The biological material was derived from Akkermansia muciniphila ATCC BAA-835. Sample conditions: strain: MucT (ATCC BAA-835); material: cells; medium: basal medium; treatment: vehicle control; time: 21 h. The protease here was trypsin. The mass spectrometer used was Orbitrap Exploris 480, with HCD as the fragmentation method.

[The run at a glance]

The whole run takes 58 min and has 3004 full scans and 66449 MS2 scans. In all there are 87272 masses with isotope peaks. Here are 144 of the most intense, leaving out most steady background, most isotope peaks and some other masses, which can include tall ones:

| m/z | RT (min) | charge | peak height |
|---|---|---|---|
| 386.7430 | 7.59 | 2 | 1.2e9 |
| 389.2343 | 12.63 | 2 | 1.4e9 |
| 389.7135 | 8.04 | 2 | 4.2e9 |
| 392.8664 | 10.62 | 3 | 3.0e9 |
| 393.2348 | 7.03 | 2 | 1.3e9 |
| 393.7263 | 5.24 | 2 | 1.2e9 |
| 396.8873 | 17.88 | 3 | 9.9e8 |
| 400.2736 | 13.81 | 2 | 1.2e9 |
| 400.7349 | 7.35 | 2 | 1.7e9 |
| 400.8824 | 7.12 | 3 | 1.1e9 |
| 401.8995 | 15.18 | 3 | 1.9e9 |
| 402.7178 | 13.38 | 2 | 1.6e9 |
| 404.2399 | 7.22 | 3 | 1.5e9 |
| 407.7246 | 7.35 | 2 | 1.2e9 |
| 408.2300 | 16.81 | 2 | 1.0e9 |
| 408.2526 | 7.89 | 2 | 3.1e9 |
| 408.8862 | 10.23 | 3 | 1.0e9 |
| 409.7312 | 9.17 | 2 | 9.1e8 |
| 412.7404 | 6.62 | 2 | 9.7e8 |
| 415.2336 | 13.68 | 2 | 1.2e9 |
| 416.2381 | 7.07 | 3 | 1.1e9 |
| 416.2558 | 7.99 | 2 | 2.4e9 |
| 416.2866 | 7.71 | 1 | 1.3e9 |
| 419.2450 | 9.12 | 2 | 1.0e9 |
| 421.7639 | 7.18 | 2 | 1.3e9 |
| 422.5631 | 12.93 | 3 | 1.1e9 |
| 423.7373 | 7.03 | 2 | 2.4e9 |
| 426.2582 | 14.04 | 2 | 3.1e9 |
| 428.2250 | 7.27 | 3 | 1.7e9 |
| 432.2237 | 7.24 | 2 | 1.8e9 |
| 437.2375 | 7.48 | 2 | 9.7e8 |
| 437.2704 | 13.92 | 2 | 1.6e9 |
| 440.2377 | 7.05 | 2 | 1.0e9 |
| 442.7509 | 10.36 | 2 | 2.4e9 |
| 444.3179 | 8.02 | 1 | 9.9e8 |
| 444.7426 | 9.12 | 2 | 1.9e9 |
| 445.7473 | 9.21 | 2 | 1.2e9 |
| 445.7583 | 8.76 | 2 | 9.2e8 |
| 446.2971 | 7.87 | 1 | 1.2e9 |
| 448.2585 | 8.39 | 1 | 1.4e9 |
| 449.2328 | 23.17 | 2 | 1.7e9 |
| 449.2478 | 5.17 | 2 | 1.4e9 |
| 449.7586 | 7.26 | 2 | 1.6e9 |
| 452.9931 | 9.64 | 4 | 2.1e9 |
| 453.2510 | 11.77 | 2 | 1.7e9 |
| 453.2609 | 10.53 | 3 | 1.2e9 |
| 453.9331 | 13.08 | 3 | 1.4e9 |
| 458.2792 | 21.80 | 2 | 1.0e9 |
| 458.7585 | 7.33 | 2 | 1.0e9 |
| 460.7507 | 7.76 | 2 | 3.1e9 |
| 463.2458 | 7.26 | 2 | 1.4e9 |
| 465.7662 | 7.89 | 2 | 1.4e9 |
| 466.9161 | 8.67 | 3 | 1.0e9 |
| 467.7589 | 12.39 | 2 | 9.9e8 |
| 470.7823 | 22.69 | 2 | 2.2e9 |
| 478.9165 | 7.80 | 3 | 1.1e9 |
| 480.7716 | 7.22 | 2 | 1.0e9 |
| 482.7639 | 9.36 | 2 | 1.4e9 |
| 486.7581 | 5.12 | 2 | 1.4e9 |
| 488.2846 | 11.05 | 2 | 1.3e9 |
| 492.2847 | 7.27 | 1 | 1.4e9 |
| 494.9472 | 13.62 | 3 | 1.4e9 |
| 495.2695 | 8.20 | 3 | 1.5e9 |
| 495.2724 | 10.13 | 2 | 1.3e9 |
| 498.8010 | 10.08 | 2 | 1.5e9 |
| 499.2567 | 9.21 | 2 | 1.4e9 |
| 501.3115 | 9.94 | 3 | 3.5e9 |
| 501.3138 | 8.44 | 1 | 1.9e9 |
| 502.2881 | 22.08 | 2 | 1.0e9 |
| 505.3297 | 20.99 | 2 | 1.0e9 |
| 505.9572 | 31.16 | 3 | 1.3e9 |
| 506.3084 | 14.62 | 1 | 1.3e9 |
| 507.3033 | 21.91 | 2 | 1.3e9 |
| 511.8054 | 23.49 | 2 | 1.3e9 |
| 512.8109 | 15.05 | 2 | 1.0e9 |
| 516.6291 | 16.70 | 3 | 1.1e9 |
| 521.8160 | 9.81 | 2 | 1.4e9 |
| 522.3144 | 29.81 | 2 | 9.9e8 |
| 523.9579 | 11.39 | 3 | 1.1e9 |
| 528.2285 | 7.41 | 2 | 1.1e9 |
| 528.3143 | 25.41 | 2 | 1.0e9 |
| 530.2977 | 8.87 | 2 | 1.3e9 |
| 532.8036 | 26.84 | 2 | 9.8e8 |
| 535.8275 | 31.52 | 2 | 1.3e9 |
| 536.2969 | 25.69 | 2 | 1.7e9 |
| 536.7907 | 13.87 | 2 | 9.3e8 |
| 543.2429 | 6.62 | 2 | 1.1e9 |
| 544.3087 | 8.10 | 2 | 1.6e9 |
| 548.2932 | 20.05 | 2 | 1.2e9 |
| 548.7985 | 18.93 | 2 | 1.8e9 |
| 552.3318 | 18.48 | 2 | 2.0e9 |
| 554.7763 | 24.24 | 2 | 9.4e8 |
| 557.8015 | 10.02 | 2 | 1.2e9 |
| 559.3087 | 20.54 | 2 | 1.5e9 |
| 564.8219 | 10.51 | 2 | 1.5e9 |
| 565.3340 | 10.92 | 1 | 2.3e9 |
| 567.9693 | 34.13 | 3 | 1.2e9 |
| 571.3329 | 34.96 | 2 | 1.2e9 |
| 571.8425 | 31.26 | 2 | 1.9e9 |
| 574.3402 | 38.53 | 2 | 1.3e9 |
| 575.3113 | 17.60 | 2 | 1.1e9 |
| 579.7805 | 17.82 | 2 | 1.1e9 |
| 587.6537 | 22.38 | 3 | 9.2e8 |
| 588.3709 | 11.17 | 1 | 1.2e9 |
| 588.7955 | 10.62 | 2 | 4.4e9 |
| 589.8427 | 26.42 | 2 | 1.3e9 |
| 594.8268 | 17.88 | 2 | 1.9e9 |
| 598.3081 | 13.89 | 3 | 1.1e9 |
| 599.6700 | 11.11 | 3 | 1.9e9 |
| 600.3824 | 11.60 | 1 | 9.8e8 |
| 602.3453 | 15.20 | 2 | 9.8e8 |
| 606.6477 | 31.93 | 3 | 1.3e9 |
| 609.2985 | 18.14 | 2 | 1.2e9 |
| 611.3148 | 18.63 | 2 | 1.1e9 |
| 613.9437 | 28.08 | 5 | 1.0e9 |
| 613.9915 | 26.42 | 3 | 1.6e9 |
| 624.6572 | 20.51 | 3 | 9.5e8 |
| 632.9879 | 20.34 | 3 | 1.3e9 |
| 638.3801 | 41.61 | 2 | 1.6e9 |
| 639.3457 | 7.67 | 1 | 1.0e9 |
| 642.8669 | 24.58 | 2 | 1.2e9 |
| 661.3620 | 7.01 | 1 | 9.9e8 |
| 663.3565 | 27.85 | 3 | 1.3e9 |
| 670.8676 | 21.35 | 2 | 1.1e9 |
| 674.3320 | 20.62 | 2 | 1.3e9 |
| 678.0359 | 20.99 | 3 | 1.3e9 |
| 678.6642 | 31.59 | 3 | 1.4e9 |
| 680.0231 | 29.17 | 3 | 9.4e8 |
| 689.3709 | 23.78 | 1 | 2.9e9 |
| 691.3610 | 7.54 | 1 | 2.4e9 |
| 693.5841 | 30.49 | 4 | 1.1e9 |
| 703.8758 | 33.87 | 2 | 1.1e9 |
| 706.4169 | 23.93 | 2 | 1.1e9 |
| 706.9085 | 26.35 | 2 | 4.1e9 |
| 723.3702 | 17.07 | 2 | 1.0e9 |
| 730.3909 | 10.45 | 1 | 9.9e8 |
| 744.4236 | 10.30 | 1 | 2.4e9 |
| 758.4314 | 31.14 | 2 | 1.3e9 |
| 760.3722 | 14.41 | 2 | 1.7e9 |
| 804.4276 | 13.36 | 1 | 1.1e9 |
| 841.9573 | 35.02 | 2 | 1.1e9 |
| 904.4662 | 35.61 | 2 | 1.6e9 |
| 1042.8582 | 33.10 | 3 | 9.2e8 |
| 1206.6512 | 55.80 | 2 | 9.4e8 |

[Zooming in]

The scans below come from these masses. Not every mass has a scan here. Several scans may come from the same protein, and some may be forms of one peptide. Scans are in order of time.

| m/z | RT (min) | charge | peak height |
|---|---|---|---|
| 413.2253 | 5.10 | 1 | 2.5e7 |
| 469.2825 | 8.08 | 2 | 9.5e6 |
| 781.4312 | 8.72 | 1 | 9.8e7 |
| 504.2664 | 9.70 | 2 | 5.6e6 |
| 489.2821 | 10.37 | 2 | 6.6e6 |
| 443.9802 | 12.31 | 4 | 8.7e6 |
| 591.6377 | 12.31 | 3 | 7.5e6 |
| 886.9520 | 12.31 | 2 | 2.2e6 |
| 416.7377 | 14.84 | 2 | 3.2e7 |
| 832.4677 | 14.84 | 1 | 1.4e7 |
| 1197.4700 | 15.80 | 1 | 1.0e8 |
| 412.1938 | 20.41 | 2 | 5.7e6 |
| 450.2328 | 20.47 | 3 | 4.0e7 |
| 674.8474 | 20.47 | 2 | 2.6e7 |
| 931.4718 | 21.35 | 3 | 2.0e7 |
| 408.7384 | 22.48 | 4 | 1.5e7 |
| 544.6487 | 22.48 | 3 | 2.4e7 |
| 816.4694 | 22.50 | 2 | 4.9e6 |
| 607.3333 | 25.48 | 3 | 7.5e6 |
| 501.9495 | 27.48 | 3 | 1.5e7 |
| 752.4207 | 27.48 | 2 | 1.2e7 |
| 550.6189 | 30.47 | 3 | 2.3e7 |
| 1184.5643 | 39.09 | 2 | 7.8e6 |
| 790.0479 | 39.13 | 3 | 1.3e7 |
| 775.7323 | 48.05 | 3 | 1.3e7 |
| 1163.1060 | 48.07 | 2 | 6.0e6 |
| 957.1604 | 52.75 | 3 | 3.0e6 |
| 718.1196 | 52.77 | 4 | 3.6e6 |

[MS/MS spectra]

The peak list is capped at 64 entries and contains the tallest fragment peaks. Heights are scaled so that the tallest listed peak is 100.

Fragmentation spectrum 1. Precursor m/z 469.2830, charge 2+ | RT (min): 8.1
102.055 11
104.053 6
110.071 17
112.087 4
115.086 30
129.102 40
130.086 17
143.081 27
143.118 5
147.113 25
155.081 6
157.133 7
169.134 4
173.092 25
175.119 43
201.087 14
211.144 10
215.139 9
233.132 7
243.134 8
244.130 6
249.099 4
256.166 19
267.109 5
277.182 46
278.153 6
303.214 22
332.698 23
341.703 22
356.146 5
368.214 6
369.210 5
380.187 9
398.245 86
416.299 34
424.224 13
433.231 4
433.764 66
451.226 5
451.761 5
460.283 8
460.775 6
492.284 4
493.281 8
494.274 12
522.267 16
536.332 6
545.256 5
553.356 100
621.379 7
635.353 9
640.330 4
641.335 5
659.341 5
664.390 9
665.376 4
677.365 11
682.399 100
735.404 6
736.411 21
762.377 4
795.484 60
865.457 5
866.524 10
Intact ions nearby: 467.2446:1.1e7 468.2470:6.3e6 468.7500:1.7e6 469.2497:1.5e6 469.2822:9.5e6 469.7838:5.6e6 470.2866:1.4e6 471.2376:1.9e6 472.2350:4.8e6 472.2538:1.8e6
Leading candidate: AALEHIKR
Confidence in the match: 0.99
Alternatives: none
Source protein: Uncharacterized protein (Amuc_1731, B2UMJ3)
Assignments: 682.399 (y5), 553.356 (y4), 398.245 (y6++), 433.764 (y7++), 795.484 (y6), 277.182 (y4++), 175.119 (y1), 416.299 (y3), 115.086 (a2), 143.081 (b2), 332.698 (y5-H2O++), 303.214 (y2), 341.703 (y5++), 256.166 (b3), 110.071 (imm. H), 522.267 (b5), 494.274 (a5), 102.055 (imm. E), 866.524 (y7), 635.353 (b6), 664.390 (y5-H2O), 215.139 (LE-CO internal), 243.134 (LE internal), 536.332 (y4-NH3), 267.109 (EH internal), 665.376 (y5-NH3), 112.087 (imm. R-NH3), 249.099 (EH-H2O internal)

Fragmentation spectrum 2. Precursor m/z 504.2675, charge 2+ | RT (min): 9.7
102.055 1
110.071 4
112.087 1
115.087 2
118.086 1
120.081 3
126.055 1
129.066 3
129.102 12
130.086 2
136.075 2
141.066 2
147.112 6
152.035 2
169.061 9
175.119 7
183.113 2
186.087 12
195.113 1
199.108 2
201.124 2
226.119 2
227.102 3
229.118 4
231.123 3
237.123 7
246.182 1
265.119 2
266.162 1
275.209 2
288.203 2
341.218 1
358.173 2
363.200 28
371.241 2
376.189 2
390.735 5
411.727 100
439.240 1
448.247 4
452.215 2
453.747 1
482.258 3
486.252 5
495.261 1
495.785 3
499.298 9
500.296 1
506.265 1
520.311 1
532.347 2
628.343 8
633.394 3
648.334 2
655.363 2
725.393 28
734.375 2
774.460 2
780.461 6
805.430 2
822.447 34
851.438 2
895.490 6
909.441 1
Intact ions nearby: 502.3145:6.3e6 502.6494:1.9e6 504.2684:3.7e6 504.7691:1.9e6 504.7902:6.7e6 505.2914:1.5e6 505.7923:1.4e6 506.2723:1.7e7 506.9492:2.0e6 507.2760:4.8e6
Leading candidate: GQPPEGAPVR
Confidence in the match: 0.99
Alternatives: none
Source protein: Uncharacterized protein (Amuc_1731, B2UMJ3)
Assignments: 411.727 (y8++), 822.447 (y8), 363.200 (y7++), 725.393 (y7), 186.087 (b2), 169.061 (b2-NH3), 499.298 (y5), 628.343 (y6), 175.119 (y1), 129.066 (GA internal), 227.102 (PE internal), 371.241 (y3), 199.108 (PE-CO internal), 226.119 (QP internal), 452.215 (QPPE internal), 102.055 (imm. E), 495.261 (p-H2O++), 112.087 (imm. R-NH3), 195.113 (PP internal)

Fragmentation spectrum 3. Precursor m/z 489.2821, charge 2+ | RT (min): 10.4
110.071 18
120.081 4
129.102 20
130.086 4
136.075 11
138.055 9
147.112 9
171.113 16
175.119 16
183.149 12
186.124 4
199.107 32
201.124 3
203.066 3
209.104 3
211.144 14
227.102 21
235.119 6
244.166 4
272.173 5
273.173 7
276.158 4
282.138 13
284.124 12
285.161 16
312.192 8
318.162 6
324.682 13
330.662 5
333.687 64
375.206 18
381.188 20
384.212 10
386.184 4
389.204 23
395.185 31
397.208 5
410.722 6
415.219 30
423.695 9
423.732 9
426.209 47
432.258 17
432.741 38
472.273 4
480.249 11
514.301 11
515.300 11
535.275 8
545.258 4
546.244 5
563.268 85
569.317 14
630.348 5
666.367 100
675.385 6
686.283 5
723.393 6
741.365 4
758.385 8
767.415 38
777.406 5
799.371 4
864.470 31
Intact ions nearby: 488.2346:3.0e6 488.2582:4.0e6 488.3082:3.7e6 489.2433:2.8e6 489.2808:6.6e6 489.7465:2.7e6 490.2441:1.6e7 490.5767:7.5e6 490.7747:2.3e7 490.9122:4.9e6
Leading candidate: IPTPHTGVR
Confidence in the match: 0.99
Alternatives: none
Source protein: Uncharacterized protein (Amuc_1731, B2UMJ3)
Assignments: 666.367 (y6), 333.687 (y6++), 432.741 (y8++), 767.415 (y7), 199.107 (PT internal), 864.470 (y8), 375.206 (y7-H2O++), 110.071 (imm. H), 432.258 (y4), 175.119 (y1), 171.113 (PT-CO internal), 285.161 (y5++), 211.144 (b2), 569.317 (y5), 324.682 (y6-H2O++), 183.149 (a2), 384.212 (y7++), 423.732 (y8-H2O++), 312.192 (b3), 235.119 (PH internal), 276.158 (y5-H2O++)

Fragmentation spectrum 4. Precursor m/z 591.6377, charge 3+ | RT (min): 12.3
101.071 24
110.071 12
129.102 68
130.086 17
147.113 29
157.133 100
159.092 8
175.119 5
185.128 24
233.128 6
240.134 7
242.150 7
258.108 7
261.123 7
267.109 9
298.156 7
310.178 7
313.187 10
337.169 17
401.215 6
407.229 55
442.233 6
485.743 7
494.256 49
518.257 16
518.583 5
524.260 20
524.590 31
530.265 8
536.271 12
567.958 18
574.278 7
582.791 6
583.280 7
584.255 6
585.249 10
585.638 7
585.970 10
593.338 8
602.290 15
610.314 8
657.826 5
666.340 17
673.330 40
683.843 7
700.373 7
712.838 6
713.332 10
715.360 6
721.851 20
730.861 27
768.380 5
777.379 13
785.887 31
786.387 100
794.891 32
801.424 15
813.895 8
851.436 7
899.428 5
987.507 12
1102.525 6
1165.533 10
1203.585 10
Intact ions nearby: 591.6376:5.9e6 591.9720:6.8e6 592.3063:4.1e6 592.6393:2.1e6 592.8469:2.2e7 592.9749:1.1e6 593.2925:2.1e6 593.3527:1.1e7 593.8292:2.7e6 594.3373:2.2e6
Leading candidate: ALQEKTDWKHEPYK
Confidence in the match: 0.99
Alternatives: none
Source protein: Uncharacterized protein (Amuc_1731, B2UMJ3)
Assignments: 157.133 (a2), 129.102 (y1-H2O), 407.229 (y3), 494.256 (y7++), 673.330 (y5), 794.891 (y12++), 785.887 (y12-H2O++), 147.113 (y1), 730.861 (y11++), 101.071 (imm. Q), 185.128 (b2), 721.851 (y11-H2O++), 567.958 (y13+++), 666.340 (y10++), 130.086 (y1-NH3), 337.169 (y5++), 518.257 (y4-H2O), 602.290 (y9++), 801.424 (y6), 536.271 (y4), 987.507 (y7), 110.071 (imm. H), 313.187 (b3), 585.970 (p-H2O+++ isotope), 1203.585 (y9), 267.109 (HE internal), 530.265 (y12+++), 610.314 (b10-H2O++), 159.092 (imm. W), 813.895 (b13++), 310.178 (y2), 261.123 (PY internal), 585.638 (p-H2O+++), 851.436 (y13++), 258.108 (QE internal), 242.150 (LQ internal), 485.743 (y7-NH3++), 683.843 (b11++), 442.233 (b4), 233.128 (PY-CO internal), 1102.525 (y8), 401.215 (y6++), 657.826 (y10-NH3++)

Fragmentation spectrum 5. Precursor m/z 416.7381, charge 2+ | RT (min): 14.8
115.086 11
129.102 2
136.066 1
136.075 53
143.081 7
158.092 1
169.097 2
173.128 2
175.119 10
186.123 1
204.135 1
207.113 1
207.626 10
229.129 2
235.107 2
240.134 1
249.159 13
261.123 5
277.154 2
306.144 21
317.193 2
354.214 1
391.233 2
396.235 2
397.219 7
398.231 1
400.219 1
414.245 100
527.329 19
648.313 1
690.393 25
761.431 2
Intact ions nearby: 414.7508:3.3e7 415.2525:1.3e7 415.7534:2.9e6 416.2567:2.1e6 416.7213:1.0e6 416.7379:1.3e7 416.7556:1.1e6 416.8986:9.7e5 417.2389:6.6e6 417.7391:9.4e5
Leading candidate: AAYIPAAR
Confidence in the match: 0.99
Alternatives: none
Source protein: Uncharacterized protein (Amuc_1731, B2UMJ3)
Assignments: 414.245 (y4), 136.075 (imm. Y), 690.393 (y6), 306.144 (b3), 527.329 (y5), 249.159 (YI-CO internal), 115.086 (a2), 207.626 (y4++), 175.119 (y1), 143.081 (b2), 397.219 (y4-NH3), 761.431 (y7), 235.107 (AY internal), 277.154 (YI internal), 317.193 (y3), 229.129 (y2-NH3), 169.097 (PA internal), 396.235 (y4-H2O), 240.134 (PAA internal), 158.092 (y1-NH3), 207.113 (AY-CO internal)

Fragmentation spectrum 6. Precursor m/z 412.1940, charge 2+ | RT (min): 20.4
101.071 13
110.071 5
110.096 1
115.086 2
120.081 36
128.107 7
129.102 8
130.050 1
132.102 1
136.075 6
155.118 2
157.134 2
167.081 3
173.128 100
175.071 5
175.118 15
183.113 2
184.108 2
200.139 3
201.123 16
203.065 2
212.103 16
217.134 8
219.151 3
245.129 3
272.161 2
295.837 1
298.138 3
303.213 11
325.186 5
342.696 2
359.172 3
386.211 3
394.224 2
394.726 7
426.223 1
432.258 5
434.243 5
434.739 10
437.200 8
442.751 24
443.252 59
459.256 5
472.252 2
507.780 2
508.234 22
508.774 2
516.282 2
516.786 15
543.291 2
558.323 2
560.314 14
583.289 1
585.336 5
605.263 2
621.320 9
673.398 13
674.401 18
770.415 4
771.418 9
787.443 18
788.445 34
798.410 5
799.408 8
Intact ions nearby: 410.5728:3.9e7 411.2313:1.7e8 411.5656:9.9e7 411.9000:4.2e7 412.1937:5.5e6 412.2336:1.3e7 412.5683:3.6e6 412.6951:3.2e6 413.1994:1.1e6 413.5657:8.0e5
Leading candidate: DSLAMMR
Confidence in the match: 0.90
Alternatives: none
Source protein: Uncharacterized protein (Amuc_1731, B2UMJ3)
Assignments: 508.234 (y4), 175.118 (y1), 621.320 (y5), 437.200 (y3), 175.071 (a2), 298.138 (b3-H2O), 203.065 (b2)
Probable co-eluting peptide: TVFPNLQEKR, 3+, precursor 411.23. Ions: 201.123 (b2), 303.213 (y2), 432.258 (y3), 560.314 (y4), 673.398 (y5), 787.443 (y6)

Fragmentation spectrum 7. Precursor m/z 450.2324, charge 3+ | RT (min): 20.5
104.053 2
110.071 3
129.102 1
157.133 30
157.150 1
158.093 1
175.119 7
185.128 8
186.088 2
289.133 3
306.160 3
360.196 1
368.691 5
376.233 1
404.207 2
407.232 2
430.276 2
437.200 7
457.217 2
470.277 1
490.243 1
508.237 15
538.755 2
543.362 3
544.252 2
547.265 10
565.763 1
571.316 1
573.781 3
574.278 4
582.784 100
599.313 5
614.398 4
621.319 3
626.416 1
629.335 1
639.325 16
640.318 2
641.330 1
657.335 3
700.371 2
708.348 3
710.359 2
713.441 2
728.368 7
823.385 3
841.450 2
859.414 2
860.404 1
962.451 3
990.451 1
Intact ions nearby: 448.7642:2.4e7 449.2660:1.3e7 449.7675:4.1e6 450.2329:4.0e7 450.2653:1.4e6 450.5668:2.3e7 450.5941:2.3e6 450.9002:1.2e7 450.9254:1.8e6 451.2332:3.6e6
Compared with scan 6, the neutral mass is about 525.30 Da heavier. Shared peaks include that scan's y1, y3, y4 and y5. Shifted by that mass: that scan's b2 to 728.368 (b7 here).
Leading candidate: ALANRDSLAMMR
Confidence in the match: 0.99
Alternatives: none
Source protein: Uncharacterized protein (Amuc_1731, B2UMJ3)
Assignments: 582.784 (y10++), 157.133 (a2), 639.325 (y11++), 508.237 (y4), 547.265 (y9++), 185.128 (b2), 728.368 (b7), 175.119 (y1), 437.200 (y3), 574.278 (y10-H2O++ isotope), 573.781 (y10-H2O++), 708.348 (y6), 962.451 (y8-NH3), 306.160 (y2), 289.133 (y2-NH3), 823.385 (y7), 621.319 (y5), 104.053 (imm. M), 457.217 (ANRD internal), 710.359 (b7-H2O), 700.371 (a7), 841.450 (b8), 186.088 (AN internal), 538.755 (y9-NH3++), 490.243 (y8++), 158.093 (y1-NH3), 641.330 (b6)
Probable co-eluting peptide: RAELEHALALAR, 3+, precursor 450.59. Ions: 430.276 (y4), 543.362 (y5), 599.313 (b5), 614.398 (y6)

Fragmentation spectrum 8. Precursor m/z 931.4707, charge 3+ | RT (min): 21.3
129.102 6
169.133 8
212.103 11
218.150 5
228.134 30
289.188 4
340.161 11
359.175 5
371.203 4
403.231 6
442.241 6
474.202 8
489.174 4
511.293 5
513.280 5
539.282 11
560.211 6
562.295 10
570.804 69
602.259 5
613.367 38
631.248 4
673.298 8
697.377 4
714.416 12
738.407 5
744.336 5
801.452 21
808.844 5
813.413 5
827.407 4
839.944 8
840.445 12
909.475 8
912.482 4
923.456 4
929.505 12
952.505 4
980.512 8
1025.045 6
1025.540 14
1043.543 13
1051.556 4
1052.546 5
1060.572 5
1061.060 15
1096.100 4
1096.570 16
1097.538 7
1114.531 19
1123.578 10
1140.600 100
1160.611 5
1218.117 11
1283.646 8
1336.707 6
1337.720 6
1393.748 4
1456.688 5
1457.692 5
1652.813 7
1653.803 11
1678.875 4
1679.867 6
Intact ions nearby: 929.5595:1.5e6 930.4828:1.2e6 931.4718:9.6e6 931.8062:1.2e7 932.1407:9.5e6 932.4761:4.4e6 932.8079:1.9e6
Leading candidate: INMDQAAGNKAPSTGPVPNQSTPLNAAK
Confidence in the match: 0.99
Alternatives: none
Source protein: Uncharacterized protein (Amuc_1731, B2UMJ3)
Assignments: 1140.600 (y11), 570.804 (y11++), 613.367 (y6), 228.134 (b2), 801.452 (y8), 1114.531 (b11), 1025.540 (y10-H2O), 1043.543 (y10), 929.505 (y9), 714.416 (y7), 840.445 (y17++ isotope), 1653.803 (b17 isotope), 212.103 (PN internal), 539.282 (PSTGPV internal), 340.161 (PNQ internal), 562.295 (y11-NH3++), 1123.578 (y11-NH3), 673.298 (b6), 839.944 (y17++), 474.202 (b4), 1652.813 (b17), 403.231 (y4), 1679.867 (y17 isotope), 1025.045 (y21++), 129.102 (y1-H2O), 1457.692 (b15 isotope), 744.336 (b7), 602.259 (b5), 1456.688 (b15), 218.150 (y2), 359.175 (b3), 371.203 (AGNK internal), 912.482 (y9-NH3), 1051.556 (y22-H2O++), 1393.748 (y14), 923.456 (b19-H2O++), 697.377 (y14++), 489.174 (NMDQ internal), 289.188 (y3), 1678.875 (y17)

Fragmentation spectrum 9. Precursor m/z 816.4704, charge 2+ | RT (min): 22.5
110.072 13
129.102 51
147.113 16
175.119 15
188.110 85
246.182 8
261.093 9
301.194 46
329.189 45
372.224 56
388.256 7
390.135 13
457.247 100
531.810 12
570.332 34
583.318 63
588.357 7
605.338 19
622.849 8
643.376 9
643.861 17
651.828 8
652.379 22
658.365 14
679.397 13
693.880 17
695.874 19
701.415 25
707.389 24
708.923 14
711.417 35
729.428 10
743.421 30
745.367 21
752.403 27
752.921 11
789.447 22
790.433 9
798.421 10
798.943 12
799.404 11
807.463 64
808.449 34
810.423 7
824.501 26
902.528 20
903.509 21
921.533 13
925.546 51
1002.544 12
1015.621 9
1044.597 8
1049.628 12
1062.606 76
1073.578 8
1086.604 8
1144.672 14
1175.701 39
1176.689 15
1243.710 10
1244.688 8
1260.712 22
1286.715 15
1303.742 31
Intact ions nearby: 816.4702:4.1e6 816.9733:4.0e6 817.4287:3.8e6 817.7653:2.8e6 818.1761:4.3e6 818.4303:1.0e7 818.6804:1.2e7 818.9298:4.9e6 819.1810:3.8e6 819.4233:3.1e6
Leading candidate: KIFGLAHQYSVAAVK
Confidence in the match: 0.99
Alternatives: none
Source protein: Uncharacterized protein (Amuc_1731, B2UMJ3)
Assignments: 807.463 (p-H2O++), 372.224 (b3-NH3), 129.102 (y1-H2O), 743.421 (b14++), 695.874 (y13++), 693.880 (b13++), 147.113 (y1), 658.365 (b12++), 110.072 (imm. H), 1002.544 (y9), 1244.688 (b11), 1073.578 (y10), 246.182 (y2), 622.849 (b11++), 388.256 (y4)

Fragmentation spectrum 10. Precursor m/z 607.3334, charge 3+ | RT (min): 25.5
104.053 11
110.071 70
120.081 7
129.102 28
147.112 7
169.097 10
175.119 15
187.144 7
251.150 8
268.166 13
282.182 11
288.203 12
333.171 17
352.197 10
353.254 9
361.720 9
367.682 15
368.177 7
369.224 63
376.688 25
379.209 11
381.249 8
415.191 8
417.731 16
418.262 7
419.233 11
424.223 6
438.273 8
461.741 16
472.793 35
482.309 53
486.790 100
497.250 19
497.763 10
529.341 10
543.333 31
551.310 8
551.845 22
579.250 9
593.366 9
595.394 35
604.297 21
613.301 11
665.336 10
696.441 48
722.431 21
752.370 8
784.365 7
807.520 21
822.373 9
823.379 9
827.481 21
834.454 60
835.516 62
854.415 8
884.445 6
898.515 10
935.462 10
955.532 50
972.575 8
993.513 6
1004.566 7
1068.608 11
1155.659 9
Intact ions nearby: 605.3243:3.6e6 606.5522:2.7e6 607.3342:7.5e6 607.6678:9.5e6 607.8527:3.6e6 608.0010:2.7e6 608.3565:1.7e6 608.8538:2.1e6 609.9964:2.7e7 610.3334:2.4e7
Leading candidate: NGKDIHSIGAMTILPPR
Confidence in the match: 0.99
Alternatives: none
Source protein: Uncharacterized protein (Amuc_1731, B2UMJ3)
Assignments: 110.071 (imm. H), 369.224 (y3), 482.309 (y4), 955.532 (y9), 696.441 (y6), 595.394 (y5), 376.688 (b7++), 604.297 (b12-H2O++), 827.481 (y7), 333.171 (b6++), 461.741 (b9++), 175.119 (y1), 367.682 (b7-H2O++), 1068.608 (y10), 104.053 (imm. M), 613.301 (b12++), 352.197 (y3-NH3), 665.336 (b6), 898.515 (y8), 1155.659 (y11), 415.191 (b4), 752.370 (b7), 251.150 (IH internal), 368.177 (b7-NH3++), 424.223 (b8-H2O++), 993.513 (b10)
Probable co-eluting peptide: IPAVPPVCPPPK, 2+, precursor 607.85. Ions: 147.112 (y1), 282.182 (b3), 381.249 (b4), 438.273 (y4), 834.454 (y8), 1004.566 (y10)

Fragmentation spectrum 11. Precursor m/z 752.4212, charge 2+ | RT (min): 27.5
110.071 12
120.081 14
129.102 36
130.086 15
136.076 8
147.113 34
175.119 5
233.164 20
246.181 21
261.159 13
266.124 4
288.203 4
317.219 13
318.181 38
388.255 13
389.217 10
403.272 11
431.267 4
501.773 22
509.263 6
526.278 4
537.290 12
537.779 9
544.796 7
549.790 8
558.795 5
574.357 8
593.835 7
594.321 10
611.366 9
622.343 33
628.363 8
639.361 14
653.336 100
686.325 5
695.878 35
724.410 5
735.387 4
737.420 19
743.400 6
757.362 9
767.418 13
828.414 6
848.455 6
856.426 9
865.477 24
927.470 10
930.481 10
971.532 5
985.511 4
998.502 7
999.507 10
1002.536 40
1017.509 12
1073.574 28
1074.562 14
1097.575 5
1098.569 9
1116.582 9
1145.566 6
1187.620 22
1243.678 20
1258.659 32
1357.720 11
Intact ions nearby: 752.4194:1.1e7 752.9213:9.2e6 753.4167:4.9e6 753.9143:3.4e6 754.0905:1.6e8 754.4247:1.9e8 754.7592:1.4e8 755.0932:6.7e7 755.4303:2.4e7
Compared with scan 9, the neutral mass is about 128.10 Da lighter. Shared peaks include scan 9's y1, y2, y4, y9, y10 and y13++. Shifted by that mass, divided by the ion's charge: that scan's b11 to 1116.582 (b10 here), b11++ to 558.795 (b10++ here).
Leading candidate: IFGLAHQYSVAAVK
Confidence in the match: 0.99
Alternatives: none
Source protein: Uncharacterized protein (Amuc_1731, B2UMJ3)
Assignments: 1002.536 (y9), 318.181 (b3), 129.102 (y1-H2O), 695.878 (y13++), 147.113 (y1), 622.343 (y12++), 1258.659 (b12), 1073.574 (y10), 865.477 (y8), 1187.620 (b11), 501.773 (y9++), 246.181 (y2), 233.164 (a2), 1243.678 (y12), 737.420 (y7), 130.086 (y1-NH3), 120.081 (imm. F), 639.361 (b6), 767.418 (b7), 388.255 (y4), 317.219 (y3), 261.159 (b2), 110.071 (imm. H), 1017.509 (b9), 537.290 (y10++), 403.272 (a4), 1357.720 (b13), 930.481 (b8), 999.507 (b9-H2O), 389.217 (FGLA internal), 611.366 (a6), 1116.582 (b10), 1098.569 (b10-H2O), 574.357 (y6), 549.790 (b10-H2O++), 136.076 (imm. Y), 593.835 (y11++), 848.455 (y8-NH3), 509.263 (b9++), 558.795 (b10++), 266.124 (HQ internal), 431.267 (b4), 985.511 (y9-NH3)

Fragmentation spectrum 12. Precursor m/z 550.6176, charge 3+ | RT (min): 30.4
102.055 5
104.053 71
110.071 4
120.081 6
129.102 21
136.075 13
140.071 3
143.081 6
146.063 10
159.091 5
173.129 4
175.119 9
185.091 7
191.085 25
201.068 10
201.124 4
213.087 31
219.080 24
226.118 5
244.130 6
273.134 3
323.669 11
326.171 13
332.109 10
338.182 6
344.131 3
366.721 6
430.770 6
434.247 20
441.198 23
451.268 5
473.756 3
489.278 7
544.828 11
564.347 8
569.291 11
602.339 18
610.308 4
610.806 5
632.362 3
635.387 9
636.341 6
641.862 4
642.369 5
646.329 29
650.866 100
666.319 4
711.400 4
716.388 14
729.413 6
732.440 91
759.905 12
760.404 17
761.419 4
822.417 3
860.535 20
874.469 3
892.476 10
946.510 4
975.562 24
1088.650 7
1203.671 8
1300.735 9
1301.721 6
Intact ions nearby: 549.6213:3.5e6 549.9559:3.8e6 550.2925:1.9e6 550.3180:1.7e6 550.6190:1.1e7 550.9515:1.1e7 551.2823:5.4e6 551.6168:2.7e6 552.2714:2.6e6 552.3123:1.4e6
Leading candidate: MSMPDIDKPALIYR
Confidence in the match: 0.99
Alternatives: none
Source protein: Uncharacterized protein (Amuc_1731, B2UMJ3)
Assignments: 650.866 (y11++), 732.440 (y6), 104.053 (imm. M), 213.087 (PD internal), 191.085 (a2), 975.562 (y8), 219.080 (b2), 441.198 (PDID internal), 860.535 (y7), 434.247 (y11+++), 602.339 (y10++), 760.404 (y13++ isotope), 716.388 (y12++), 326.171 (PDI internal), 136.075 (imm. Y), 759.905 (y13++), 569.291 (PDIDK internal), 544.828 (y9++), 201.068 (b2-H2O), 332.109 (b3-H2O), 635.387 (y5), 175.119 (y1), 1300.735 (y11), 1203.671 (y10), 564.347 (y4), 185.091 (PD-CO internal), 1088.650 (y9), 366.721 (y6++), 244.130 (DK internal), 338.182 (y2), 430.770 (y7++), 451.268 (y3), 642.369 (y11-H2O++ isotope), 641.862 (y11-H2O++)

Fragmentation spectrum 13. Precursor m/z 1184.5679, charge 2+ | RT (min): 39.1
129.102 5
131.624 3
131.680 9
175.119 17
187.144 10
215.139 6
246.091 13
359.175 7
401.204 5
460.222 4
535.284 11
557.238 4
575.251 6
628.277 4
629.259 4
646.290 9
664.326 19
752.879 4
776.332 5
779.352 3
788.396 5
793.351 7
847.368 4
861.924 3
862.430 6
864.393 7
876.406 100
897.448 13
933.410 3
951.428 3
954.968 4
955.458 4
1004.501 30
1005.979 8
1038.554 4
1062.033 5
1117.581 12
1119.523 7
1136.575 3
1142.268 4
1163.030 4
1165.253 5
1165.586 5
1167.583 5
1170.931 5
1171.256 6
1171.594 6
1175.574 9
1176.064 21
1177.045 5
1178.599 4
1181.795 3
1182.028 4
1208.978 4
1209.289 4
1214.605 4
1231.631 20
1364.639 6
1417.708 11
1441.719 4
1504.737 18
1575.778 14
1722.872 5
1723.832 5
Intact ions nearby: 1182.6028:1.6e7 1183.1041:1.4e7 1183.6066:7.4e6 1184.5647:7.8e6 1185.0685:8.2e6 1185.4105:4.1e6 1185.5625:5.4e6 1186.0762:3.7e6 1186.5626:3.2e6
Leading candidate: MNLTDAFASWNLKPDESTTAR
Confidence in the match: 0.99
Alternatives: none
Source protein: Uncharacterized protein (Amuc_1731, B2UMJ3)
Assignments: 876.406 (y8), 1004.501 (y9), 1176.064 (p-NH3++), 1231.631 (y11), 664.326 (y6), 1504.737 (y13), 175.119 (y1), 1575.778 (y14), 897.448 (y16++), 246.091 (b2), 1117.581 (y10), 535.284 (y5), 1417.708 (y12), 187.144 (LT-CO internal), 646.290 (b6), 1175.574 (p-H2O++), 359.175 (b3), 793.351 (b7), 864.393 (b8), 862.430 (y15++ isotope), 215.139 (LT internal), 1364.639 (b12), 575.251 (b5), 776.332 (b7-NH3), 788.396 (y14++), 1062.033 (y19++), 401.204 (LTDA internal), 1722.872 (y15), 847.368 (b8-NH3), 460.222 (b4), 1214.605 (y11-NH3), 752.879 (y13++), 629.259 (b6-NH3), 628.277 (b6-H2O), 954.968 (y17++), 557.238 (b5-H2O), 951.428 (b9), 779.352 (y7), 933.410 (b9-H2O), 861.924 (y15++)

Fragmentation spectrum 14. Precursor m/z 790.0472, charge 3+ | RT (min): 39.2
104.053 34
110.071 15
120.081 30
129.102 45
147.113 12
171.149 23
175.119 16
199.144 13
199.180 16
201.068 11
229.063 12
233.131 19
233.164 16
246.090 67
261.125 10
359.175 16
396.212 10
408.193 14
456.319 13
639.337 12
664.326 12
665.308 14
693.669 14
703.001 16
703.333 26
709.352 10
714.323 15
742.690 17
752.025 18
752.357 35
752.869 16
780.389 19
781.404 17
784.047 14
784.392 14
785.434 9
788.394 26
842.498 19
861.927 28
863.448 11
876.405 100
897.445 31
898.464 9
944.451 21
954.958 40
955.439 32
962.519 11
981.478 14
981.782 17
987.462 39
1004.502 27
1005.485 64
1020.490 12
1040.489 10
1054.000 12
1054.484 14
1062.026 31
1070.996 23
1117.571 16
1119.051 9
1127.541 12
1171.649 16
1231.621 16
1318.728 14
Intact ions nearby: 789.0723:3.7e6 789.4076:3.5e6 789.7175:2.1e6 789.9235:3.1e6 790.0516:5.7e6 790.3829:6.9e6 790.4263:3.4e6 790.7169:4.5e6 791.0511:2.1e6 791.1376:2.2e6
Same neutral mass as scan 13, in a different charge state and at about the same time. The peaks in common include scan 13's y9, y11, y13++, y14++, y15++, y16++, y17++ and y19++.
Leading candidate: MNLTDAFASWNLKPDESTTAR
Confidence in the match: 0.99
Alternatives: none
Source protein: Uncharacterized protein (Amuc_1731, B2UMJ3)
Assignments: 876.405 (y8), 246.090 (b2), 1005.485 (y18++), 954.958 (y17++), 104.053 (imm. M), 1062.026 (y19++), 897.445 (y16++), 120.081 (imm. F), 861.927 (y15++), 1004.502 (y9), 788.394 (y14++), 359.175 (b3), 175.119 (y1), 1231.621 (y11), 752.869 (y13++), 784.047 (p-H2O+++), 229.063 (b2-NH3), 664.326 (y6), 709.352 (y12++), 1119.051 (y20++)

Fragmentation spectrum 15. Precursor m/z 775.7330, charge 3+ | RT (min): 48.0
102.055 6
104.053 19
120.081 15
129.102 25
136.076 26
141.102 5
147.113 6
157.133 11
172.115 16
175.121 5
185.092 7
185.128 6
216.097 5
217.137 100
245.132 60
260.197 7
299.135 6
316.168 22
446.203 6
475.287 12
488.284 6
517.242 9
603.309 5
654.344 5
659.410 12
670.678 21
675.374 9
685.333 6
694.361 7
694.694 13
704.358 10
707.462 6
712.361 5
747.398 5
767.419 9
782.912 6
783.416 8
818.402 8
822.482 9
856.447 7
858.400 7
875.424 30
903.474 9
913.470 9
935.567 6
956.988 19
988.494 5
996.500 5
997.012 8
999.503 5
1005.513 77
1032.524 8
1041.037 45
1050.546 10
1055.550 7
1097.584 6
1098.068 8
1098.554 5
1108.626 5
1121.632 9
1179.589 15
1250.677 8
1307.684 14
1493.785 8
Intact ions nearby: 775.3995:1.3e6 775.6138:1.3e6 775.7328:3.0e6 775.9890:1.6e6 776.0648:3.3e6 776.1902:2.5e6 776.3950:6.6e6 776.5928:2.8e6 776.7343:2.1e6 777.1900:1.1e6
Leading candidate: MLAPSNFASVKEFEDALSQLK
Confidence in the match: 0.99
Alternatives: none
Source protein: Uncharacterized protein (Amuc_1731, B2UMJ3)
Assignments: 217.137 (a2), 1005.513 (y18++), 245.132 (b2), 1041.037 (y19++), 129.102 (y1-H2O), 316.168 (b3), 670.678 (y18+++), 956.988 (y17++), 104.053 (imm. M), 1179.589 (y10), 120.081 (imm. F), 1307.684 (y11), 694.694 (y19+++ isotope), 475.287 (y4), 659.410 (y6), 157.133 (LA-CO internal), 1050.546 (y9), 517.242 (PSNFA internal), 913.470 (y16++), 903.474 (y8), 1493.785 (y13), 783.416 (y14++ isotope), 856.447 (y15++), 694.361 (y19+++), 260.197 (y2), 185.092 (PS internal), 147.113 (y1), 299.135 (PSN internal), 782.912 (y14++), 446.203 (PSNF internal), 185.128 (LA internal), 102.055 (imm. E), 996.500 (y18-H2O++), 216.097 (SQ internal), 654.344 (y11++), 747.398 (y13++)
Probable co-eluting peptide: FVKEYRDSTYLKTAMYLLGETYTNLGNTDEAIR, 5+, precursor 775.99. Ions: 175.121 (y1), 488.284 (y4), 603.309 (y5), 704.358 (y6), 818.402 (y7), 875.424 (y8)

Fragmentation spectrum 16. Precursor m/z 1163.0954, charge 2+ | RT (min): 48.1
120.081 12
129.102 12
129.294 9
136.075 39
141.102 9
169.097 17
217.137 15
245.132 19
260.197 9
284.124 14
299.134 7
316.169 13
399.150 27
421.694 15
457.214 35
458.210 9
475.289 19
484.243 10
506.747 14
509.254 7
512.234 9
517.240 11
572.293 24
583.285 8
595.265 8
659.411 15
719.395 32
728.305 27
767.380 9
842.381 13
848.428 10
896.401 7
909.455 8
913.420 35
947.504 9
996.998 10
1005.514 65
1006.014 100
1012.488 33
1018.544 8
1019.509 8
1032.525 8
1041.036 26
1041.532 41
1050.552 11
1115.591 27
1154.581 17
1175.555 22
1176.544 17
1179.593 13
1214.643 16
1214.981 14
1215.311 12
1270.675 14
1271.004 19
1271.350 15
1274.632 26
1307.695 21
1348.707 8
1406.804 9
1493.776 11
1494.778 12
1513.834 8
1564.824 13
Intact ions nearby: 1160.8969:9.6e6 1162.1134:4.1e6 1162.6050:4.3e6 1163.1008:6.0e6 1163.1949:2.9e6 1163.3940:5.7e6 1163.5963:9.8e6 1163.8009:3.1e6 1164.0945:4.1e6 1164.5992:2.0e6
The same neutral mass as scan 15, in a different charge state and at about the same time. The peaks in common include scan 15's y4, y6, y9, y10, y11, y13, y18++ and y19++.
Leading candidate: MLAPSNFASVKEFEDALSQLK
Confidence in the match: 0.99
Alternatives: none
Source protein: Uncharacterized protein (Amuc_1731, B2UMJ3)
Assignments: 1006.014 (y18++ isotope), 1005.514 (y18++), 1041.532 (y19++ isotope), 1041.036 (y19++), 1307.695 (y11), 475.289 (y4), 245.132 (b2), 1154.581 (p-NH3++), 659.411 (y6), 217.137 (a2), 1179.593 (y10), 316.169 (b3), 1564.824 (y14), 129.102 (y1-H2O), 120.081 (imm. F), 1494.778 (y13 isotope), 517.240 (PSNFA internal), 1050.552 (y9), 1493.776 (y13), 996.998 (y18-NH3++), 260.197 (y2), 767.380 (b14-H2O++), 1032.525 (y9-H2O), 299.134 (PSN internal)

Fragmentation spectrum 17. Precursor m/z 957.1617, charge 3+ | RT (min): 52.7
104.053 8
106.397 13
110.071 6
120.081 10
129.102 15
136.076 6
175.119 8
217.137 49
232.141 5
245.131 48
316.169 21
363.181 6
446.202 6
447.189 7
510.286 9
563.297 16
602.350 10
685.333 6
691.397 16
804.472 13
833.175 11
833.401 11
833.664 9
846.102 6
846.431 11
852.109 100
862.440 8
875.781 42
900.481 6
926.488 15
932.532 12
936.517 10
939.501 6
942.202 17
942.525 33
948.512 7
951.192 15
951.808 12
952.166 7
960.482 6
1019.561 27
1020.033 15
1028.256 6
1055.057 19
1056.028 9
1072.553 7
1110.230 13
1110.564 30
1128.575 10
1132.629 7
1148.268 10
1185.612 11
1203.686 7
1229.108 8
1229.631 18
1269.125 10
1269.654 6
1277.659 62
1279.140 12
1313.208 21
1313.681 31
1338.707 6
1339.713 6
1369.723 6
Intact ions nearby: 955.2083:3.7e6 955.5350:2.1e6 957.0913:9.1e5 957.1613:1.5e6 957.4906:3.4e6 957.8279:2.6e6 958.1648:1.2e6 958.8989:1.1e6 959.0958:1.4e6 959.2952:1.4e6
Compared with scan 15, the neutral mass is about 544.29 Da heavier. Recurring here: scan 15's b2 and b3. Shifted by that mass, divided by the ion's charge: scan 15's y1 to 691.397 (y6 here), y2 to 804.472 (y7 here), y4 to 1019.561 (y9 here), y6 to 1203.686 (y11 here), y11++ to 926.488 (y16++ here).
Leading candidate: MLAPSNFASVKEFEDALSQLKTVMGR
Confidence in the match: 0.99
Alternatives: none
Source protein: Uncharacterized protein (Amuc_1731, B2UMJ3)
Assignments: 852.109 (y23+++), 1277.659 (y23++), 217.137 (a2), 245.131 (b2), 875.781 (y24+++), 1019.561 (y9), 316.169 (b3), 1055.057 (y19++), 691.397 (y6), 563.297 (y5), 926.488 (y16++), 804.472 (y7), 932.532 (y8), 1185.612 (y21++), 120.081 (imm. F), 1128.575 (y20++), 602.350 (y11++), 1269.125 (y23-NH3++), 510.286 (y9++), 1229.108 (y22++), 104.053 (imm. M), 175.119 (y1), 862.440 (y15++), 1203.686 (y11), 1369.723 (y25++), 446.202 (PSNF internal), 960.482 (b18-H2O++), 363.181 (y3), 232.141 (y2)

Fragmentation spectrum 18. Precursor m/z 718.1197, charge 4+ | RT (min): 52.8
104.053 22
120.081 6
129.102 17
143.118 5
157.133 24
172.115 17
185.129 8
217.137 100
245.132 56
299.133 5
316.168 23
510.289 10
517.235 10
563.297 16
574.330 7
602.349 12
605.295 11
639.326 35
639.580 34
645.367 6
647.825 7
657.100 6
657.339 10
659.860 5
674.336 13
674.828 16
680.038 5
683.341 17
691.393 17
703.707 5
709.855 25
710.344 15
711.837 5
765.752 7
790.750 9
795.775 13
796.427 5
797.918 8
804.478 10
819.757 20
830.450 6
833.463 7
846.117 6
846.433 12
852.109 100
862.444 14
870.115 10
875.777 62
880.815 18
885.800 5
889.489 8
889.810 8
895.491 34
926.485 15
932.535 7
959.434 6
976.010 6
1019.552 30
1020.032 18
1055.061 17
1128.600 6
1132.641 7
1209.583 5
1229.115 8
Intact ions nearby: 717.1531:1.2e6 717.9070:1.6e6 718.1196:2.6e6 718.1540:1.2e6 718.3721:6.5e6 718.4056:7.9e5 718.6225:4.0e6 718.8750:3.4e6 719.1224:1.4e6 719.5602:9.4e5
Same neutral mass as scan 17, in a different charge state and at about the same time. Recurring here: that scan's y9++, y11++, y15++, y16++, y19++, y22++, y23+++ and y24+++.
Leading candidate: MLAPSNFASVKEFEDALSQLKTVMGR
Confidence in the match: 0.99
Alternatives: none
Source protein: Uncharacterized protein (Amuc_1731, B2UMJ3)
Assignments: 217.137 (a2), 852.109 (y23+++), 875.777 (y24+++), 245.132 (b2), 1019.552 (y9), 157.133 (LA-CO internal), 316.168 (b3), 104.053 (imm. M), 819.757 (y22+++), 691.393 (y6), 1055.061 (y19++), 563.297 (y5), 926.485 (y16++), 862.444 (y15++), 602.349 (y11++), 510.289 (y9++), 804.478 (y7), 790.750 (y21+++), 1229.115 (y22++), 797.918 (y14++), 185.129 (LA internal), 932.535 (y8), 1132.641 (y10), 1128.600 (y20++), 120.081 (imm. F), 976.010 (y17++), 703.707 (y19+++), 659.860 (y12++), 299.133 (PSN internal), 680.038 (y18+++)

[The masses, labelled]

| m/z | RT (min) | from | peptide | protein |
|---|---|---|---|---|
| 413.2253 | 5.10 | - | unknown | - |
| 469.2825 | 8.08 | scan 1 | AALEHIKR | Uncharacterized protein (B2UMJ3) |
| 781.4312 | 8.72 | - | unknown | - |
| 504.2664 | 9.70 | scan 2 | GQPPEGAPVR | Uncharacterized protein (B2UMJ3) |
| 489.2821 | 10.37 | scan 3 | IPTPHTGVR | Uncharacterized protein (B2UMJ3) |
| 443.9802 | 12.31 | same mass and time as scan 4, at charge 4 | ALQEKTDWKHEPYK | Uncharacterized protein (B2UMJ3) |
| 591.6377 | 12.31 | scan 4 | ALQEKTDWKHEPYK | Uncharacterized protein (B2UMJ3) |
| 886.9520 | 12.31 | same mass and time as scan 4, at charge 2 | ALQEKTDWKHEPYK | Uncharacterized protein (B2UMJ3) |
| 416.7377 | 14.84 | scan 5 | AAYIPAAR | Uncharacterized protein (B2UMJ3) |
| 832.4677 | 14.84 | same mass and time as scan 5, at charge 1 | AAYIPAAR | Uncharacterized protein (B2UMJ3) |
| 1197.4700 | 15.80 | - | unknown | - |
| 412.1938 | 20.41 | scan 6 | DSLAMMR | Uncharacterized protein (B2UMJ3) |
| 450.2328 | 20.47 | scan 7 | ALANRDSLAMMR | Uncharacterized protein (B2UMJ3) |
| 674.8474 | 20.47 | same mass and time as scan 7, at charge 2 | ALANRDSLAMMR | Uncharacterized protein (B2UMJ3) |
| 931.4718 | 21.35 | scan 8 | INMDQAAGNKAPSTGPVPNQSTPLNAAK | Uncharacterized protein (B2UMJ3) |
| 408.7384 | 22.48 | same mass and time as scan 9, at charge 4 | KIFGLAHQYSVAAVK | Uncharacterized protein (B2UMJ3) |
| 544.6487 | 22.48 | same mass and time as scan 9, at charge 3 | KIFGLAHQYSVAAVK | Uncharacterized protein (B2UMJ3) |
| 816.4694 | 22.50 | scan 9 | KIFGLAHQYSVAAVK | Uncharacterized protein (B2UMJ3) |
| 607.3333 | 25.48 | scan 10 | NGKDIHSIGAMTILPPR | Uncharacterized protein (B2UMJ3) |
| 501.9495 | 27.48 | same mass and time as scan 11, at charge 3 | IFGLAHQYSVAAVK | Uncharacterized protein (B2UMJ3) |
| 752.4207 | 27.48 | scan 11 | IFGLAHQYSVAAVK | Uncharacterized protein (B2UMJ3) |
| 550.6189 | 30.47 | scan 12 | MSMPDIDKPALIYR | Uncharacterized protein (B2UMJ3) |
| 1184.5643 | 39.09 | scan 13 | MNLTDAFASWNLKPDESTTAR | Uncharacterized protein (B2UMJ3) |
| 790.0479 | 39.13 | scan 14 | MNLTDAFASWNLKPDESTTAR | Uncharacterized protein (B2UMJ3) |
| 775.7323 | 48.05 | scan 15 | MLAPSNFASVKEFEDALSQLK | Uncharacterized protein (B2UMJ3) |
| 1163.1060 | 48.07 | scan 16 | MLAPSNFASVKEFEDALSQLK | Uncharacterized protein (B2UMJ3) |
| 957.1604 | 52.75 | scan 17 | MLAPSNFASVKEFEDALSQLKTVMGR | Uncharacterized protein (B2UMJ3) |
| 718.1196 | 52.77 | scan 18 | MLAPSNFASVKEFEDALSQLKTVMGR | Uncharacterized protein (B2UMJ3) |

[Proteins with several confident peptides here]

- Scans 1, 2, 3, 4, 5, 6, 7, 8, 9, 10, 11, 12, 13, 14, 15, 16, 17 and 18: 15 peptides of Uncharacterized protein (Amuc_1731, B2UMJ3). These scans cover residues 21-30, 33-60, 65-78, 192-214, 330-360, 378-398, 425-471 and 480-487 of its 540 residues.